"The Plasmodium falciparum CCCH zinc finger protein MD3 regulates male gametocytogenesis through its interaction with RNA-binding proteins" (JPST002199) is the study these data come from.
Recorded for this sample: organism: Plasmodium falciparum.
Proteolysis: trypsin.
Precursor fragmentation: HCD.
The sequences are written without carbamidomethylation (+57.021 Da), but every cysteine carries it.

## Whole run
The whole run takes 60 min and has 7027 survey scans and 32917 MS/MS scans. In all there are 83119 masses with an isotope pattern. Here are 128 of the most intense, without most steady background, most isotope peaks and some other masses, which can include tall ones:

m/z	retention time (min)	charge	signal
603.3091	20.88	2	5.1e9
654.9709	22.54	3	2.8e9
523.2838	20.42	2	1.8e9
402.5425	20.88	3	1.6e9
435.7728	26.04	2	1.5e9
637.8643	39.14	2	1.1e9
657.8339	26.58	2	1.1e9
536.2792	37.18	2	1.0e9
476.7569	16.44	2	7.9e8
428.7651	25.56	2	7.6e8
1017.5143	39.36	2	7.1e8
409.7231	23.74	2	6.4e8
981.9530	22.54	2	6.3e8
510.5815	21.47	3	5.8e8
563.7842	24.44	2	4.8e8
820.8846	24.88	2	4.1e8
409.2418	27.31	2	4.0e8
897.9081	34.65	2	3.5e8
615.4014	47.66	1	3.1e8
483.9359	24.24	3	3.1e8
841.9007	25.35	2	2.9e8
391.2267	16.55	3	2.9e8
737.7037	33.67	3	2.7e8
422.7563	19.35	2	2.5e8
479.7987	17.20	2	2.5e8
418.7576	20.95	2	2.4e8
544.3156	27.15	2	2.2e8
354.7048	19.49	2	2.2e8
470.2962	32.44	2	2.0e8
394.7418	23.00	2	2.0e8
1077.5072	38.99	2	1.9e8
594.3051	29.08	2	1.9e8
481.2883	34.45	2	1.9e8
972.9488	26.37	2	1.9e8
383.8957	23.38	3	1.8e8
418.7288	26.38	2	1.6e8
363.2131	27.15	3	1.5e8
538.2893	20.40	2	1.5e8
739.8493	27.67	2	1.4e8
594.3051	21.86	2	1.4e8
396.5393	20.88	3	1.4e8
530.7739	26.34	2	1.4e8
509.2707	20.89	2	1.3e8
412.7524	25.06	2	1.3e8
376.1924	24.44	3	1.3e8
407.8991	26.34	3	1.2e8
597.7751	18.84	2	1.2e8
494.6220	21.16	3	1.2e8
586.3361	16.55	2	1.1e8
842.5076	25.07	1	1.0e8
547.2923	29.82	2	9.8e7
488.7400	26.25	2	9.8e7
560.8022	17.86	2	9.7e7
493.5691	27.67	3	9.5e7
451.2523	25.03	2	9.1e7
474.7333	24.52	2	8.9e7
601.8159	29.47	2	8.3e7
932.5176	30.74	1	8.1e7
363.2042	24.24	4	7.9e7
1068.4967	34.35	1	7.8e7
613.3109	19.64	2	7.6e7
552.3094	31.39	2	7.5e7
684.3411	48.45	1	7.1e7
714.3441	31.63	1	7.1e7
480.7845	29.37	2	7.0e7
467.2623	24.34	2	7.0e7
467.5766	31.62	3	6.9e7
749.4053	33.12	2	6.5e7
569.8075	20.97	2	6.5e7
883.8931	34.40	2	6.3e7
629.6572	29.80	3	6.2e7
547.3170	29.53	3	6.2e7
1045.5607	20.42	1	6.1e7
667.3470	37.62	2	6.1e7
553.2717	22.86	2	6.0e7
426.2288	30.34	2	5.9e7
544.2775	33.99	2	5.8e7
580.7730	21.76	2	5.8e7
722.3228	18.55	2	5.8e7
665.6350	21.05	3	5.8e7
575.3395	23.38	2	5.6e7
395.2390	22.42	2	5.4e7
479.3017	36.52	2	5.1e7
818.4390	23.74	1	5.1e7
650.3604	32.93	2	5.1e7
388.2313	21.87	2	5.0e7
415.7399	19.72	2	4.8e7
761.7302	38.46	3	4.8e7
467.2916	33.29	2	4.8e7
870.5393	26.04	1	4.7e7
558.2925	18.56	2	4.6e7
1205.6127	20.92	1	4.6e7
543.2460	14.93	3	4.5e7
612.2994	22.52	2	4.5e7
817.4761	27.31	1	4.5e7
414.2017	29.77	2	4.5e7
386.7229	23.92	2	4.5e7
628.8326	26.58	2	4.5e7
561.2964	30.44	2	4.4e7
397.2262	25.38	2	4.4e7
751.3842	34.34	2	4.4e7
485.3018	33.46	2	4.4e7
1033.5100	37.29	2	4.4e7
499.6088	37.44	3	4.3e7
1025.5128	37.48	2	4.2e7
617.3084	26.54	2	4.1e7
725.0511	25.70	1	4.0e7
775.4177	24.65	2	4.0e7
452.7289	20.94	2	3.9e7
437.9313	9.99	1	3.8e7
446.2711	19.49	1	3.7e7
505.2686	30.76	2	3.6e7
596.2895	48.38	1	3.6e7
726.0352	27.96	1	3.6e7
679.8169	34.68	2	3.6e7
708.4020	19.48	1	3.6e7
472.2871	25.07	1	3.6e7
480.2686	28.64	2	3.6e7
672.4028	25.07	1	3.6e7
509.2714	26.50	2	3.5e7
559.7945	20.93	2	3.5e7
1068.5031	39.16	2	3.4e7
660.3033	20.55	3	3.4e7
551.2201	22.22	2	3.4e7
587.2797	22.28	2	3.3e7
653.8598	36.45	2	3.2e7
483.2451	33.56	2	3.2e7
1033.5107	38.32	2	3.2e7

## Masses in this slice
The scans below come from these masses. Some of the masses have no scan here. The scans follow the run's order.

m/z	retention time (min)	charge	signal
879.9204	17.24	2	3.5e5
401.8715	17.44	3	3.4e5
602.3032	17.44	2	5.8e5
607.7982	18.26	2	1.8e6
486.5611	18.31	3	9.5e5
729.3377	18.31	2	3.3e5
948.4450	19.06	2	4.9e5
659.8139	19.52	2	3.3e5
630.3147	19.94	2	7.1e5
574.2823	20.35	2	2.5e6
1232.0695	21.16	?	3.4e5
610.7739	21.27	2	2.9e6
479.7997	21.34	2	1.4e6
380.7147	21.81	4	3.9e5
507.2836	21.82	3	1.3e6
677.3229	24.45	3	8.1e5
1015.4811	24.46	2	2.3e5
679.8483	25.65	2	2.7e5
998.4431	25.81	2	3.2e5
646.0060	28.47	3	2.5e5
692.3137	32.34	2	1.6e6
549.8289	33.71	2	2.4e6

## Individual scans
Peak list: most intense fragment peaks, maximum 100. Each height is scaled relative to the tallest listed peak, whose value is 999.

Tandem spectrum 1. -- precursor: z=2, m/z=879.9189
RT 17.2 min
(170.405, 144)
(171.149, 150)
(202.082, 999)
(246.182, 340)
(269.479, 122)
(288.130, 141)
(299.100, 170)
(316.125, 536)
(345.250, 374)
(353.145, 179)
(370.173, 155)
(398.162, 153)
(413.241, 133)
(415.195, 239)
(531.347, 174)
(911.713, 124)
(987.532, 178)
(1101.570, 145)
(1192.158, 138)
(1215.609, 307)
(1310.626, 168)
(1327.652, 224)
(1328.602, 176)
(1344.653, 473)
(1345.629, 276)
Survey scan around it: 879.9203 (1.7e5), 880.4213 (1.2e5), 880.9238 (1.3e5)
Suggested sequence: SNNVENNNNNNSVVVK
Confidence: 99%
Peak assignments: 202.082 -> b2, 246.182 -> y2, 288.130 -> a3, 299.100 -> b3-NH3, 316.125 -> b3, 345.250 -> y3, 415.195 -> b4, 531.347 -> y5, 987.532 -> y9, 1101.570 -> y10, 1215.609 -> y11, 1344.653 -> y12

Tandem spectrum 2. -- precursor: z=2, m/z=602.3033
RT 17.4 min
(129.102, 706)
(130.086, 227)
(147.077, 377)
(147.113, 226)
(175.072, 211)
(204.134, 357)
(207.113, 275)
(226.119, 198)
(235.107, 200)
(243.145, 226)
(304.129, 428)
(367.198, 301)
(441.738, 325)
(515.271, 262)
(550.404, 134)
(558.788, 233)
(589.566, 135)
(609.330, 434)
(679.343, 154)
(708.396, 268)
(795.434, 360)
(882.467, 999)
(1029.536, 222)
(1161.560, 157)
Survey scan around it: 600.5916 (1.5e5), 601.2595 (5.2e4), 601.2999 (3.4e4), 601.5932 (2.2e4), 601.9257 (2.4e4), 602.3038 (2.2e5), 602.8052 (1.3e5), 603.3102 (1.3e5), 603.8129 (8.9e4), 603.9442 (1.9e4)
Suggested sequence: SSFSSVNKYGK
Confidence: 99%
Peak assignments: 129.102 -> y1-H2O, 130.086 -> y1-NH3, 147.077 -> a2, 147.113 -> y1, 175.072 -> b2, 204.134 -> y2, 207.113 -> int SF-CO, 235.107 -> int SF, 243.145 -> int NK, 304.129 -> b3-H2O, 367.198 -> y3, 441.738 -> y8(2+), 515.271 -> y9(2+), 558.788 -> y10(2+), 609.330 -> y5, 708.396 -> y6, 795.434 -> y7, 882.467 -> y8, 1029.536 -> y9

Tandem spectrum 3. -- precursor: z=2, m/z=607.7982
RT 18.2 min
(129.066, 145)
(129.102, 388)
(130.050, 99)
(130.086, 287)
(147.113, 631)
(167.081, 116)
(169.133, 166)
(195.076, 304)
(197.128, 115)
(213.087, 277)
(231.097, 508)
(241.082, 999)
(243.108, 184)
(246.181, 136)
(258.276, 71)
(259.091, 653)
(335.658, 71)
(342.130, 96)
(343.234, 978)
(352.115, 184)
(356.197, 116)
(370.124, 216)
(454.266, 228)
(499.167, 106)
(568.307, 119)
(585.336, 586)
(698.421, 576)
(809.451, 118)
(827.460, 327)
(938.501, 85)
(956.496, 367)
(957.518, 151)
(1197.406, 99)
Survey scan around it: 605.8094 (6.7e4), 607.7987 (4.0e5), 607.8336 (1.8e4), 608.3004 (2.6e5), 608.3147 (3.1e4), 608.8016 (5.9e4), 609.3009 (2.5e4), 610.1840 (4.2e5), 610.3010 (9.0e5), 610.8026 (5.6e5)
Suggested sequence: EEEEINQPVK
Confidence: 99%
Peak assignments: 129.102 -> y1-H2O, 130.086 -> y1-NH3, 147.113 -> y1, 169.133 -> int PV-CO, 197.128 -> int PV, 231.097 -> a2, 241.082 -> b2-H2O, 243.108 -> int NQ, 246.181 -> y2, 259.091 -> b2, 343.234 -> y3, 370.124 -> b3-H2O, 454.266 -> y4-NH3, 499.167 -> b4-H2O, 568.307 -> y5-NH3, 585.336 -> y5, 698.421 -> y6, 809.451 -> y7-H2O, 827.460 -> y7, 938.501 -> y8-H2O, 956.496 -> y8

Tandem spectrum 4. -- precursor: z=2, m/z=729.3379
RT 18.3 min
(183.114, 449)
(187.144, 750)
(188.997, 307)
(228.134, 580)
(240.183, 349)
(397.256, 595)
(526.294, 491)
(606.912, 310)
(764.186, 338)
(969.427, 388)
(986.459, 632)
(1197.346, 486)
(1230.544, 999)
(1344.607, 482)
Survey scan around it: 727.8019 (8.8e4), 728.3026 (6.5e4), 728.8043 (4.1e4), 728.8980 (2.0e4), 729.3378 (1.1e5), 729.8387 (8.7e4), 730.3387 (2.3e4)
Suggested sequence: INDENNTMEHIK
Confidence: 90%
Peak assignments: 228.134 -> b2, 397.256 -> y3, 526.294 -> y4, 969.427 -> y8-NH3, 986.459 -> y8, 1230.544 -> y10, 1344.607 -> y11

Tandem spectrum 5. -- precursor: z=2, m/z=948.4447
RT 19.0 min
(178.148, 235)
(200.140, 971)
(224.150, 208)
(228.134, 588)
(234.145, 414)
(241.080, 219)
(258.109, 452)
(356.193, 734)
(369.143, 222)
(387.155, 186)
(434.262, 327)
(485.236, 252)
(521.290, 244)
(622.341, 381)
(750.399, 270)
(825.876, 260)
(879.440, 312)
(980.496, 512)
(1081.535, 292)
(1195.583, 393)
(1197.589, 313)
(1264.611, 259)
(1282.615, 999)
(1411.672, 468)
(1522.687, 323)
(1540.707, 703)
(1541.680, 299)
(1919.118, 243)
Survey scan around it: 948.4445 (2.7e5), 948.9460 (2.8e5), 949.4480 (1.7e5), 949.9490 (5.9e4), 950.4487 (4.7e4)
Suggested sequence: NLQEESNTTEQTSSLSK
Confidence: 99%
Peak assignments: 200.140 -> a2, 228.134 -> b2, 234.145 -> y2, 258.109 -> int QE, 356.193 -> b3, 369.143 -> int QEE-H2O, 387.155 -> int QEE, 434.262 -> y4, 485.236 -> b4, 521.290 -> y5, 622.341 -> y6, 750.399 -> y7, 825.876 -> y15-H2O(2+), 879.440 -> y8, 980.496 -> y9, 1081.535 -> y10, 1195.583 -> y11, 1264.611 -> y12-H2O, 1282.615 -> y12, 1411.672 -> y13, 1522.687 -> y14-H2O, 1540.707 -> y14

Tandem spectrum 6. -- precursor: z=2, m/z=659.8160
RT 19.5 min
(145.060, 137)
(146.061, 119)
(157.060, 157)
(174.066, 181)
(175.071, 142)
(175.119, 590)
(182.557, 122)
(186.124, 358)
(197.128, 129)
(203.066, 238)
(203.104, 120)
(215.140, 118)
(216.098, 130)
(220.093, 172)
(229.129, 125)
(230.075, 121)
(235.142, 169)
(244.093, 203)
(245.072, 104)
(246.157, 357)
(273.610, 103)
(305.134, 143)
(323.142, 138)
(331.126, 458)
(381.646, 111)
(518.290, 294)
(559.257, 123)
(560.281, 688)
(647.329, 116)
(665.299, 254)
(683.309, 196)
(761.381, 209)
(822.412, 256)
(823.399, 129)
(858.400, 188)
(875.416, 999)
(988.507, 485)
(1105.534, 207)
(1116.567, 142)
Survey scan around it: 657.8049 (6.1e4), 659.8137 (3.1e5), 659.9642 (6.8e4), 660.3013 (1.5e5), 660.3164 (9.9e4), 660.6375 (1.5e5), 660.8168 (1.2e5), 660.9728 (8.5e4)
Suggested sequence: SDQINNETLER
Confidence: 99%
Peak assignments: 175.071 -> a2, 175.119 -> y1, 197.128 -> int TL-H2O, 203.066 -> b2, 215.140 -> int TL, 216.098 -> int DQ-CO, 244.093 -> int DQ, 331.126 -> b3, 518.290 -> y4, 647.329 -> y5, 761.381 -> y6, 858.400 -> y7-NH3, 875.416 -> y7, 988.507 -> y8, 1116.567 -> y9

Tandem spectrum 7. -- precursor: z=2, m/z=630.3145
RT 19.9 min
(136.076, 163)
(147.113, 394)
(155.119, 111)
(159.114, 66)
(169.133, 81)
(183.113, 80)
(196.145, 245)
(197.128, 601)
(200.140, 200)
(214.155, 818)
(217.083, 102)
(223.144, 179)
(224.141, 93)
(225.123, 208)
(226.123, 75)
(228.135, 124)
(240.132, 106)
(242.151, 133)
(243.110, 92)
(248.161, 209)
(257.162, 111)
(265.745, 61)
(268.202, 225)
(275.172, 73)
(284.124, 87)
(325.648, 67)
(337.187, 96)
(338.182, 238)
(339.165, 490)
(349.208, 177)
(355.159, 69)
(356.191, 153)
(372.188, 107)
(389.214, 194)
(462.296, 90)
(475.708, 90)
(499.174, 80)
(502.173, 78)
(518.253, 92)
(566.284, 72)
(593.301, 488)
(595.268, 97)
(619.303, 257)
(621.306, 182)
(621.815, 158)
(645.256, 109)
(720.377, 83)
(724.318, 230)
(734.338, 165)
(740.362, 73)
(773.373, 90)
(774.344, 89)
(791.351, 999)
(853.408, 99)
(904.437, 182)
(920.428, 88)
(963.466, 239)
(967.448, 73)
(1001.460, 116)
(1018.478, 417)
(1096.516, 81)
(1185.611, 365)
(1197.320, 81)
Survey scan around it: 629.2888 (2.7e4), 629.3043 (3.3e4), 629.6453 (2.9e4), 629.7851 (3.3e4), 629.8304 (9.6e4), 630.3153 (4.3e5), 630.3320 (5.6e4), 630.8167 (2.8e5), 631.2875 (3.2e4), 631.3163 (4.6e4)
Suggested sequence: QINIGDTENQK
Confidence: 99%
Peak assignments: 147.113 -> y1, 200.140 -> int IN-CO, 214.155 -> a2, 217.083 -> int DT, 224.141 -> b2-H2O, 225.123 -> b2-NH3, 228.135 -> int IN, 242.151 -> b2, 243.110 -> int NQ, 257.162 -> y2-H2O, 275.172 -> y2, 338.182 -> b3-H2O, 339.165 -> b3-NH3, 356.191 -> b3, 372.188 -> y3-NH3, 389.214 -> y3, 518.253 -> y4, 566.284 -> y10(2+), 619.303 -> y5, 621.306 -> precursor-H2O(2+), 734.338 -> y6, 791.351 -> y7, 853.408 -> b8-H2O, 904.437 -> y8, 967.448 -> b9-H2O, 1001.460 -> y9-NH3, 1018.478 -> y9

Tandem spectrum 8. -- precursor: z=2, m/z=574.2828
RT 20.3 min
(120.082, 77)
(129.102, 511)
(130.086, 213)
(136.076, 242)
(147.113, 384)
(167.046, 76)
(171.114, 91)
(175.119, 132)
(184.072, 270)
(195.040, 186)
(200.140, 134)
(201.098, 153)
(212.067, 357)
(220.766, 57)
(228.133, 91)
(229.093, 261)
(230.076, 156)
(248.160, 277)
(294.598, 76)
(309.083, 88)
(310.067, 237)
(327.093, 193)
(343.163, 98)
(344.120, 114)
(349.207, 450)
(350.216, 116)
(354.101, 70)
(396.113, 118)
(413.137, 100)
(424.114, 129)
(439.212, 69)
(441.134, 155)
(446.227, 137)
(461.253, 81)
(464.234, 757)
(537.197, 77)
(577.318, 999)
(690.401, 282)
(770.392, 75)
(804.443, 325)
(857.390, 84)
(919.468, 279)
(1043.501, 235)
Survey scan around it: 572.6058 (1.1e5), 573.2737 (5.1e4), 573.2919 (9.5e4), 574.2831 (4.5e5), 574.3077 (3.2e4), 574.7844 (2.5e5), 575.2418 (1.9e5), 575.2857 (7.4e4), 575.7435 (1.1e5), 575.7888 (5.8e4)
Suggested sequence: NNDNIIDTTK
Confidence: 99%
Peak assignments: 129.102 -> y1-H2O, 130.086 -> y1-NH3, 147.113 -> y1, 200.140 -> int NI-CO, 201.098 -> a2, 212.067 -> b2-NH3, 228.133 -> int NI, 229.093 -> b2, 230.076 -> int ND, 248.160 -> y2, 327.093 -> b3-NH3, 343.163 -> int DNI, 344.120 -> b3, 349.207 -> y3, 441.134 -> b4-NH3, 446.227 -> y4-H2O, 464.234 -> y4, 577.318 -> y5, 690.401 -> y6, 804.443 -> y7, 919.468 -> y8

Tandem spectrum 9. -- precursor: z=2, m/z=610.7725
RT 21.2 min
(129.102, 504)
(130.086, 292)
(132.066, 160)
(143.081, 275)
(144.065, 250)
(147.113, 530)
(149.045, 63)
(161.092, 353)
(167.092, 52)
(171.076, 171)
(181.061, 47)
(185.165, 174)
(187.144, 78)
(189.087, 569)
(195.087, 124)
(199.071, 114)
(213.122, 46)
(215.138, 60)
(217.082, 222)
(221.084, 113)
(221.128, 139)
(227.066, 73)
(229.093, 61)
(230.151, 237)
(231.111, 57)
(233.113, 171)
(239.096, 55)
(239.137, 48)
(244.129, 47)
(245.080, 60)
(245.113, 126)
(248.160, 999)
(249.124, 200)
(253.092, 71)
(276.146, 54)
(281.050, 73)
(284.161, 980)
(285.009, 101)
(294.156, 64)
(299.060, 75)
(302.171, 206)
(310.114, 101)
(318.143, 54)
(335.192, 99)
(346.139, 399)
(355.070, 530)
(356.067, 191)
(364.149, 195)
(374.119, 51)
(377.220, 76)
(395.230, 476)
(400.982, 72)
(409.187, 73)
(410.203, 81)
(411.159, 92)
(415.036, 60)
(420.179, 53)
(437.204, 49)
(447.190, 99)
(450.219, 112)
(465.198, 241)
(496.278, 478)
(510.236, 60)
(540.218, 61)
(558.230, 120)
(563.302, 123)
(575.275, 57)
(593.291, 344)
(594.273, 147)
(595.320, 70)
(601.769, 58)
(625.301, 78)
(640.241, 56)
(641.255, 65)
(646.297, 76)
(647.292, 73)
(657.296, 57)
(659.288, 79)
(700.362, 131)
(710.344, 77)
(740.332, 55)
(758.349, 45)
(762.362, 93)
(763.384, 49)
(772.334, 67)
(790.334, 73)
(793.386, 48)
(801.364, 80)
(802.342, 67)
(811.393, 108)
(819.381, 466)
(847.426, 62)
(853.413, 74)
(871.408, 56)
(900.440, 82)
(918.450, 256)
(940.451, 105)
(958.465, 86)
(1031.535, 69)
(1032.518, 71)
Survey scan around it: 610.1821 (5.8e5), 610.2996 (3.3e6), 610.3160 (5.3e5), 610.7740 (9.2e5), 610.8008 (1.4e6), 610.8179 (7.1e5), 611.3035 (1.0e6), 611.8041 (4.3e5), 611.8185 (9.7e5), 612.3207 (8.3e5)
Suggested sequence: EDEFHIDSTK
Confidence: 99%
Peak assignments: 129.102 -> y1-H2O, 130.086 -> y1-NH3, 147.113 -> y1, 217.082 -> a2, 227.066 -> b2-H2O, 230.151 -> y2-H2O, 248.160 -> y2, 335.192 -> y3, 374.119 -> b3, 450.219 -> y4, 563.302 -> y5, 601.769 -> precursor-H2O(2+), 640.241 -> b5-H2O, 700.362 -> y6, 847.426 -> y7, 958.465 -> y8-H2O

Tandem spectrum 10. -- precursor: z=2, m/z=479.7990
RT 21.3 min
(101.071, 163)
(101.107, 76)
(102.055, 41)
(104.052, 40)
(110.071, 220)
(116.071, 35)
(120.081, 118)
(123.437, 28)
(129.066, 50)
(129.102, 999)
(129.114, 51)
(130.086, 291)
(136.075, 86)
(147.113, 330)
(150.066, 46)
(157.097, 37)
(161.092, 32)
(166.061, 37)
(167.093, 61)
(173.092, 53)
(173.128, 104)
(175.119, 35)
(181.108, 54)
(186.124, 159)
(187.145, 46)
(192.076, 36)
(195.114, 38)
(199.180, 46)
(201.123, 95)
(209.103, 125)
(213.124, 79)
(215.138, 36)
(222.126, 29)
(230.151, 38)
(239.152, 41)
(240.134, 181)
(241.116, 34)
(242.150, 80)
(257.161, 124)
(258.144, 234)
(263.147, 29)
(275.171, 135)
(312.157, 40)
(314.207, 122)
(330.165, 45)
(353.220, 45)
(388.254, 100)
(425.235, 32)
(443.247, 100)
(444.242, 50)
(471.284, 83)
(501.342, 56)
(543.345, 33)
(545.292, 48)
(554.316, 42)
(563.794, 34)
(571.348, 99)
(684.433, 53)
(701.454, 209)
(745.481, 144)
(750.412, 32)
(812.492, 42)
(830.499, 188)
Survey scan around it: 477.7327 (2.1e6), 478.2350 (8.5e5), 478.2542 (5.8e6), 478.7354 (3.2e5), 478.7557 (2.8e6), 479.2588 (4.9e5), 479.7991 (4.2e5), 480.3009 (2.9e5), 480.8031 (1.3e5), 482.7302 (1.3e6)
Suggested sequence: KESLLLQK
Confidence: 98%
Peak assignments: 101.071 -> immonium Q, 101.107 -> a1, 102.055 -> immonium E, 129.102 -> y1-H2O, 130.086 -> y1-NH3, 147.113 -> y1, 230.151 -> a2, 240.134 -> b2-H2O, 241.116 -> b2-NH3, 257.161 -> y2-H2O, 258.144 -> b2, 275.171 -> y2, 312.157 -> int ESL-H2O, 314.207 -> int SLL, 330.165 -> int ESL, 388.254 -> y3, 443.247 -> int ESLL, 471.284 -> precursor-NH3(2+), 501.342 -> y4, 554.316 -> b5-NH3, 571.348 -> b5, 684.433 -> b6, 701.454 -> y6, 812.492 -> b7, 830.499 -> y7

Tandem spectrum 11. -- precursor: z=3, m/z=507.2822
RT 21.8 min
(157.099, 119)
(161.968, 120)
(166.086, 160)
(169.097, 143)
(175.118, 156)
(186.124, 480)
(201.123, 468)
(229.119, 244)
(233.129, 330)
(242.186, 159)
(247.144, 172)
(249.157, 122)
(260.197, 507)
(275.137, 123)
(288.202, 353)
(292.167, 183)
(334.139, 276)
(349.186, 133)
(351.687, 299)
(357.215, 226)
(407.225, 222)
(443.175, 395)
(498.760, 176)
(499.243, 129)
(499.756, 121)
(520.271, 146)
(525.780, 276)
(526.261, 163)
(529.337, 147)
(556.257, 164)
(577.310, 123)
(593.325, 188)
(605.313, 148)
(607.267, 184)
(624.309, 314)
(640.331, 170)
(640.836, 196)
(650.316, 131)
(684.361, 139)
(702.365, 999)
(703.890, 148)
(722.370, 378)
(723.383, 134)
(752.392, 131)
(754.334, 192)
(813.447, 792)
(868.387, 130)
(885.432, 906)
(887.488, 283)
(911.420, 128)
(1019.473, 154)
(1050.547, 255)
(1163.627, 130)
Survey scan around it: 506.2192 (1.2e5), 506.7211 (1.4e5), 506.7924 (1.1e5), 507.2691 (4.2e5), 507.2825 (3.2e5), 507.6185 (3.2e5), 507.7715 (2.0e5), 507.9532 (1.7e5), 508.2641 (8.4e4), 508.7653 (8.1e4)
Suggested sequence: LKDLYGKPSEELK
Confidence: 99%
Peak assignments: 242.186 -> b2, 260.197 -> y2, 349.186 -> int YGK, 351.687 -> y6(2+), 357.215 -> b3, 407.225 -> y7-NH3(2+), 443.175 -> int PSEE, 525.780 -> y9(2+), 605.313 -> y5, 684.361 -> y6-H2O, 702.365 -> y6, 703.890 -> y12(2+), 813.447 -> y7-NH3, 887.488 -> y8, 1050.547 -> y9, 1163.627 -> y10

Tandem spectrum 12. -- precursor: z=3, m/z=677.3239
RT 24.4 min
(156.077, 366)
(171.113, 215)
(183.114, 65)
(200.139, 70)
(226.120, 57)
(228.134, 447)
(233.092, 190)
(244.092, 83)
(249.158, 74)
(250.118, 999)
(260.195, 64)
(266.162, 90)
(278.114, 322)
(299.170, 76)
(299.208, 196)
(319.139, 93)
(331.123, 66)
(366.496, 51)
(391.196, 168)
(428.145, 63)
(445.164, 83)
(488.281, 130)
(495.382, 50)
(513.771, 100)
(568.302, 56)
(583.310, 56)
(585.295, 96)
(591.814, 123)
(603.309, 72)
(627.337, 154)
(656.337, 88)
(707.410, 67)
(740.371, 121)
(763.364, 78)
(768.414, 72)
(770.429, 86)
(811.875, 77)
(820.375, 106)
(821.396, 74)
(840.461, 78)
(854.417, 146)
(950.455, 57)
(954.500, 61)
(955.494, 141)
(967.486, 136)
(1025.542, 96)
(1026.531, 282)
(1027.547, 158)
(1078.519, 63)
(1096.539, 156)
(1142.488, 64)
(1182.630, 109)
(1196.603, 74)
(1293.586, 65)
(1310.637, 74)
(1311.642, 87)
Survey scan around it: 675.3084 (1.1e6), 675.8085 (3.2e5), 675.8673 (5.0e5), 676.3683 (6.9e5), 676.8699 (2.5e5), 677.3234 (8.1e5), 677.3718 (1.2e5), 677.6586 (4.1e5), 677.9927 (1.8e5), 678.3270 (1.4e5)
Suggested sequence: NYINSQDVELNHDNNIK
Confidence: 99%
Peak assignments: 200.139 -> int IN-CO, 228.134 -> int IN, 244.092 -> int QD, 250.118 -> a2, 260.195 -> y2, 278.114 -> b2, 331.123 -> int SQD, 391.196 -> b3, 445.164 -> int NSQD, 488.281 -> y4, 585.295 -> y5-H2O, 603.309 -> y5, 740.371 -> y6, 763.364 -> y13(2+), 811.875 -> y14-NH3(2+), 820.375 -> y14(2+), 854.417 -> y7, 950.455 -> y8-NH3, 967.486 -> y8, 1078.519 -> y9-H2O, 1096.539 -> y9, 1293.586 -> y11-NH3, 1310.637 -> y11, 1311.642 -> y11 M+1

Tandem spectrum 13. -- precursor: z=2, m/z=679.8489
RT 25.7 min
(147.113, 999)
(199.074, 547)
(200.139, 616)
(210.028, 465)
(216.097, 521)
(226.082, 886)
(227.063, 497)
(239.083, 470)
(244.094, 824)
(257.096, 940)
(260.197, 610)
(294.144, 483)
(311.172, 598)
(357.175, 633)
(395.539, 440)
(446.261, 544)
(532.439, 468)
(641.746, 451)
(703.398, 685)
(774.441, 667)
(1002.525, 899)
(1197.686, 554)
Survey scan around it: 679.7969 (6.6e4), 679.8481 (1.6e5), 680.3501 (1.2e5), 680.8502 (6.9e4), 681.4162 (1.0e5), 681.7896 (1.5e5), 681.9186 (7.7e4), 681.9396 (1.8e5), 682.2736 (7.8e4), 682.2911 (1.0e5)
Suggested sequence: ENINNATNDIIK
Confidence: 99%
Peak assignments: 147.113 -> y1, 216.097 -> a2, 226.082 -> b2-H2O, 227.063 -> b2-NH3, 244.094 -> b2, 260.197 -> y2, 357.175 -> b3, 703.398 -> y6, 774.441 -> y7, 1002.525 -> y9

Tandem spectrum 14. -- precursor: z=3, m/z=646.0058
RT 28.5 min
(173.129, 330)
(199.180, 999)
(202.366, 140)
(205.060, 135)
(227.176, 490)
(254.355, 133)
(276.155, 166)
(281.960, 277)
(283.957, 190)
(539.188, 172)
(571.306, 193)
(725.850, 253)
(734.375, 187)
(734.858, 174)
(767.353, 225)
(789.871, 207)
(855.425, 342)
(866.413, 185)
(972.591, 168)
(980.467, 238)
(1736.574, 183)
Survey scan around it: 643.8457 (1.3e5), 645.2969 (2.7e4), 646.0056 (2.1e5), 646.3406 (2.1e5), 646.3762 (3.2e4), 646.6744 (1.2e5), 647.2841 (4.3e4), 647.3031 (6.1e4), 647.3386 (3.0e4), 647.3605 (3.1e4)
Suggested sequence: LLIESGTNKNVFTENEK
Confidence: 90%
Peak assignments: 199.180 -> a2, 227.176 -> b2, 276.155 -> y2, 725.850 -> y13-NH3(2+), 767.353 -> y6, 789.871 -> y14-H2O(2+), 855.425 -> y15(2+), 866.413 -> y7, 980.467 -> y8

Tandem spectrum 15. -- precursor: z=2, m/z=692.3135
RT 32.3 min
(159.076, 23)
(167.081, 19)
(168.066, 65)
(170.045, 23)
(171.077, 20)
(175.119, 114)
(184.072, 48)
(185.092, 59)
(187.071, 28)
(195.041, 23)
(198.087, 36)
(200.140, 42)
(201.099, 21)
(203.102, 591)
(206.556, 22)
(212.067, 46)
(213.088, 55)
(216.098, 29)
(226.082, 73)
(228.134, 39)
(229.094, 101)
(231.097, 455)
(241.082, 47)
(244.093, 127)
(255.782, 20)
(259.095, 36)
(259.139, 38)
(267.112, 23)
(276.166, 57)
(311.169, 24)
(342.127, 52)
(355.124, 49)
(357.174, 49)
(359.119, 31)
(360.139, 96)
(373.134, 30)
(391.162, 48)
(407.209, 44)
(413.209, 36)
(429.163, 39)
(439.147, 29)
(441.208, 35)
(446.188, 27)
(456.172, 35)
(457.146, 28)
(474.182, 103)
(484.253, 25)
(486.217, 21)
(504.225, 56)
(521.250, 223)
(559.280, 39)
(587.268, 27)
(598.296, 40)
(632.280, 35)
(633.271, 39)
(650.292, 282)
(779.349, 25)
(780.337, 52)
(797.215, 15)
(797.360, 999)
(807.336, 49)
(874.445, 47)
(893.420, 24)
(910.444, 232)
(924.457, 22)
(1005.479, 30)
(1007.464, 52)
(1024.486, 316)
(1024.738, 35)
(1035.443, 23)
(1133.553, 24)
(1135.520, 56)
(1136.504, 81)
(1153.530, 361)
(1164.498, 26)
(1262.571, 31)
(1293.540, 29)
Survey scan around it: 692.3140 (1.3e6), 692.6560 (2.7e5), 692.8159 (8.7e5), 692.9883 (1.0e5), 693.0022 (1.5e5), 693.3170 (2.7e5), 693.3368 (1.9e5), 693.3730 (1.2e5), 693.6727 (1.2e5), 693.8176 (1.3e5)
Suggested sequence: TEENIFENMTR
Confidence: 99%
Peak assignments: 175.119 -> y1, 200.140 -> int NI-CO, 203.102 -> a2, 213.088 -> b2-H2O, 216.098 -> int EN-CO, 226.082 -> int EN-H2O, 228.134 -> int NI, 231.097 -> b2, 241.082 -> int EE-H2O, 244.093 -> int EN, 259.095 -> int EE, 259.139 -> y2-NH3, 276.166 -> y2, 342.127 -> b3-H2O, 355.124 -> int EEN-H2O, 357.174 -> int ENI, 360.139 -> b3, 373.134 -> int EEN, 391.162 -> int FEN, 407.209 -> y3, 446.188 -> a4, 456.172 -> b4-H2O, 474.182 -> b4, 486.217 -> int EENI, 504.225 -> y4-NH3, 521.250 -> y4, 587.268 -> b5, 632.280 -> y5-H2O, 633.271 -> y5-NH3, 650.292 -> y5, 779.349 -> y6-H2O, 780.337 -> y6-NH3, 797.360 -> y6, 893.420 -> y7-NH3, 910.444 -> y7, 1007.464 -> y8-NH3, 1024.486 -> y8, 1135.520 -> y9-H2O, 1136.504 -> y9-NH3, 1153.530 -> y9
Apparently also in the isolation window: NNIGADDIEQMYLNAHEK, 3+, precursor 692.32. Ions: 229.094 -> b2, 484.253 -> y4, 598.296 -> y5, 874.445 -> y7, 1005.479 -> y8

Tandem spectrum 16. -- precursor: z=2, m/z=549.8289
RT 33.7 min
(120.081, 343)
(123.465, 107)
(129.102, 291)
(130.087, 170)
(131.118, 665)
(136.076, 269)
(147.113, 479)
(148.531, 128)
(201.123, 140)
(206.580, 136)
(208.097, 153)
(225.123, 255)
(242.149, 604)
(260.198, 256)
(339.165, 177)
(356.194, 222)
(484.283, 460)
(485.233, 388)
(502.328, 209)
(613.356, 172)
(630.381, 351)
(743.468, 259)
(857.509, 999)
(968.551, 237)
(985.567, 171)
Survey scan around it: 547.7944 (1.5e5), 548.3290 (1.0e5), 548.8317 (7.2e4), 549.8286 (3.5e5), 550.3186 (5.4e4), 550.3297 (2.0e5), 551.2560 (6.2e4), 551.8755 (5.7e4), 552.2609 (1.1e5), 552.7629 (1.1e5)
Suggested sequence: IQNIQELLK
Confidence: 99%
Peak assignments: 129.102 -> y1-H2O, 130.087 -> y1-NH3, 147.113 -> y1, 225.123 -> b2-NH3, 242.149 -> b2, 260.198 -> y2, 339.165 -> b3-NH3, 356.194 -> b3, 484.283 -> y8-H2O(2+), 485.233 -> int NIQE, 502.328 -> y4, 613.356 -> y5-NH3, 630.381 -> y5, 743.468 -> y6, 857.509 -> y7, 968.551 -> y8-NH3, 985.567 -> y8

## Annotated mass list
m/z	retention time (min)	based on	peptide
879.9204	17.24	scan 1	SNNVENNNNNNSVVVK
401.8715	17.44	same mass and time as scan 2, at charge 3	SSFSSVNKYGK
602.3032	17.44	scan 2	SSFSSVNKYGK
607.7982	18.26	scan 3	EEEEINQPVK
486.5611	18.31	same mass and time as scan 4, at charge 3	INDENNTMEHIK
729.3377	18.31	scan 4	INDENNTMEHIK
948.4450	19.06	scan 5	NLQEESNTTEQTSSLSK
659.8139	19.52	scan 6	SDQINNETLER
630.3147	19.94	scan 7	QINIGDTENQK
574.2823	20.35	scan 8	NNDNIIDTTK
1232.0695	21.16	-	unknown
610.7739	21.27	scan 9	EDEFHIDSTK
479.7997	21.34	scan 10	KESLLLQK
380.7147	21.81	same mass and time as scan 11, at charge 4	LKDLYGKPSEELK
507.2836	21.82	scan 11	LKDLYGKPSEELK
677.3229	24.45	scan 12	NYINSQDVELNHDNNIK
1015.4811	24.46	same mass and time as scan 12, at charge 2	NYINSQDVELNHDNNIK
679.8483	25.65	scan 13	ENINNATNDIIK
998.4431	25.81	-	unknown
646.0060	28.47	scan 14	LLIESGTNKNVFTENEK
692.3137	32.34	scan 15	TEENIFENMTR
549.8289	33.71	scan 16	IQNIQELLK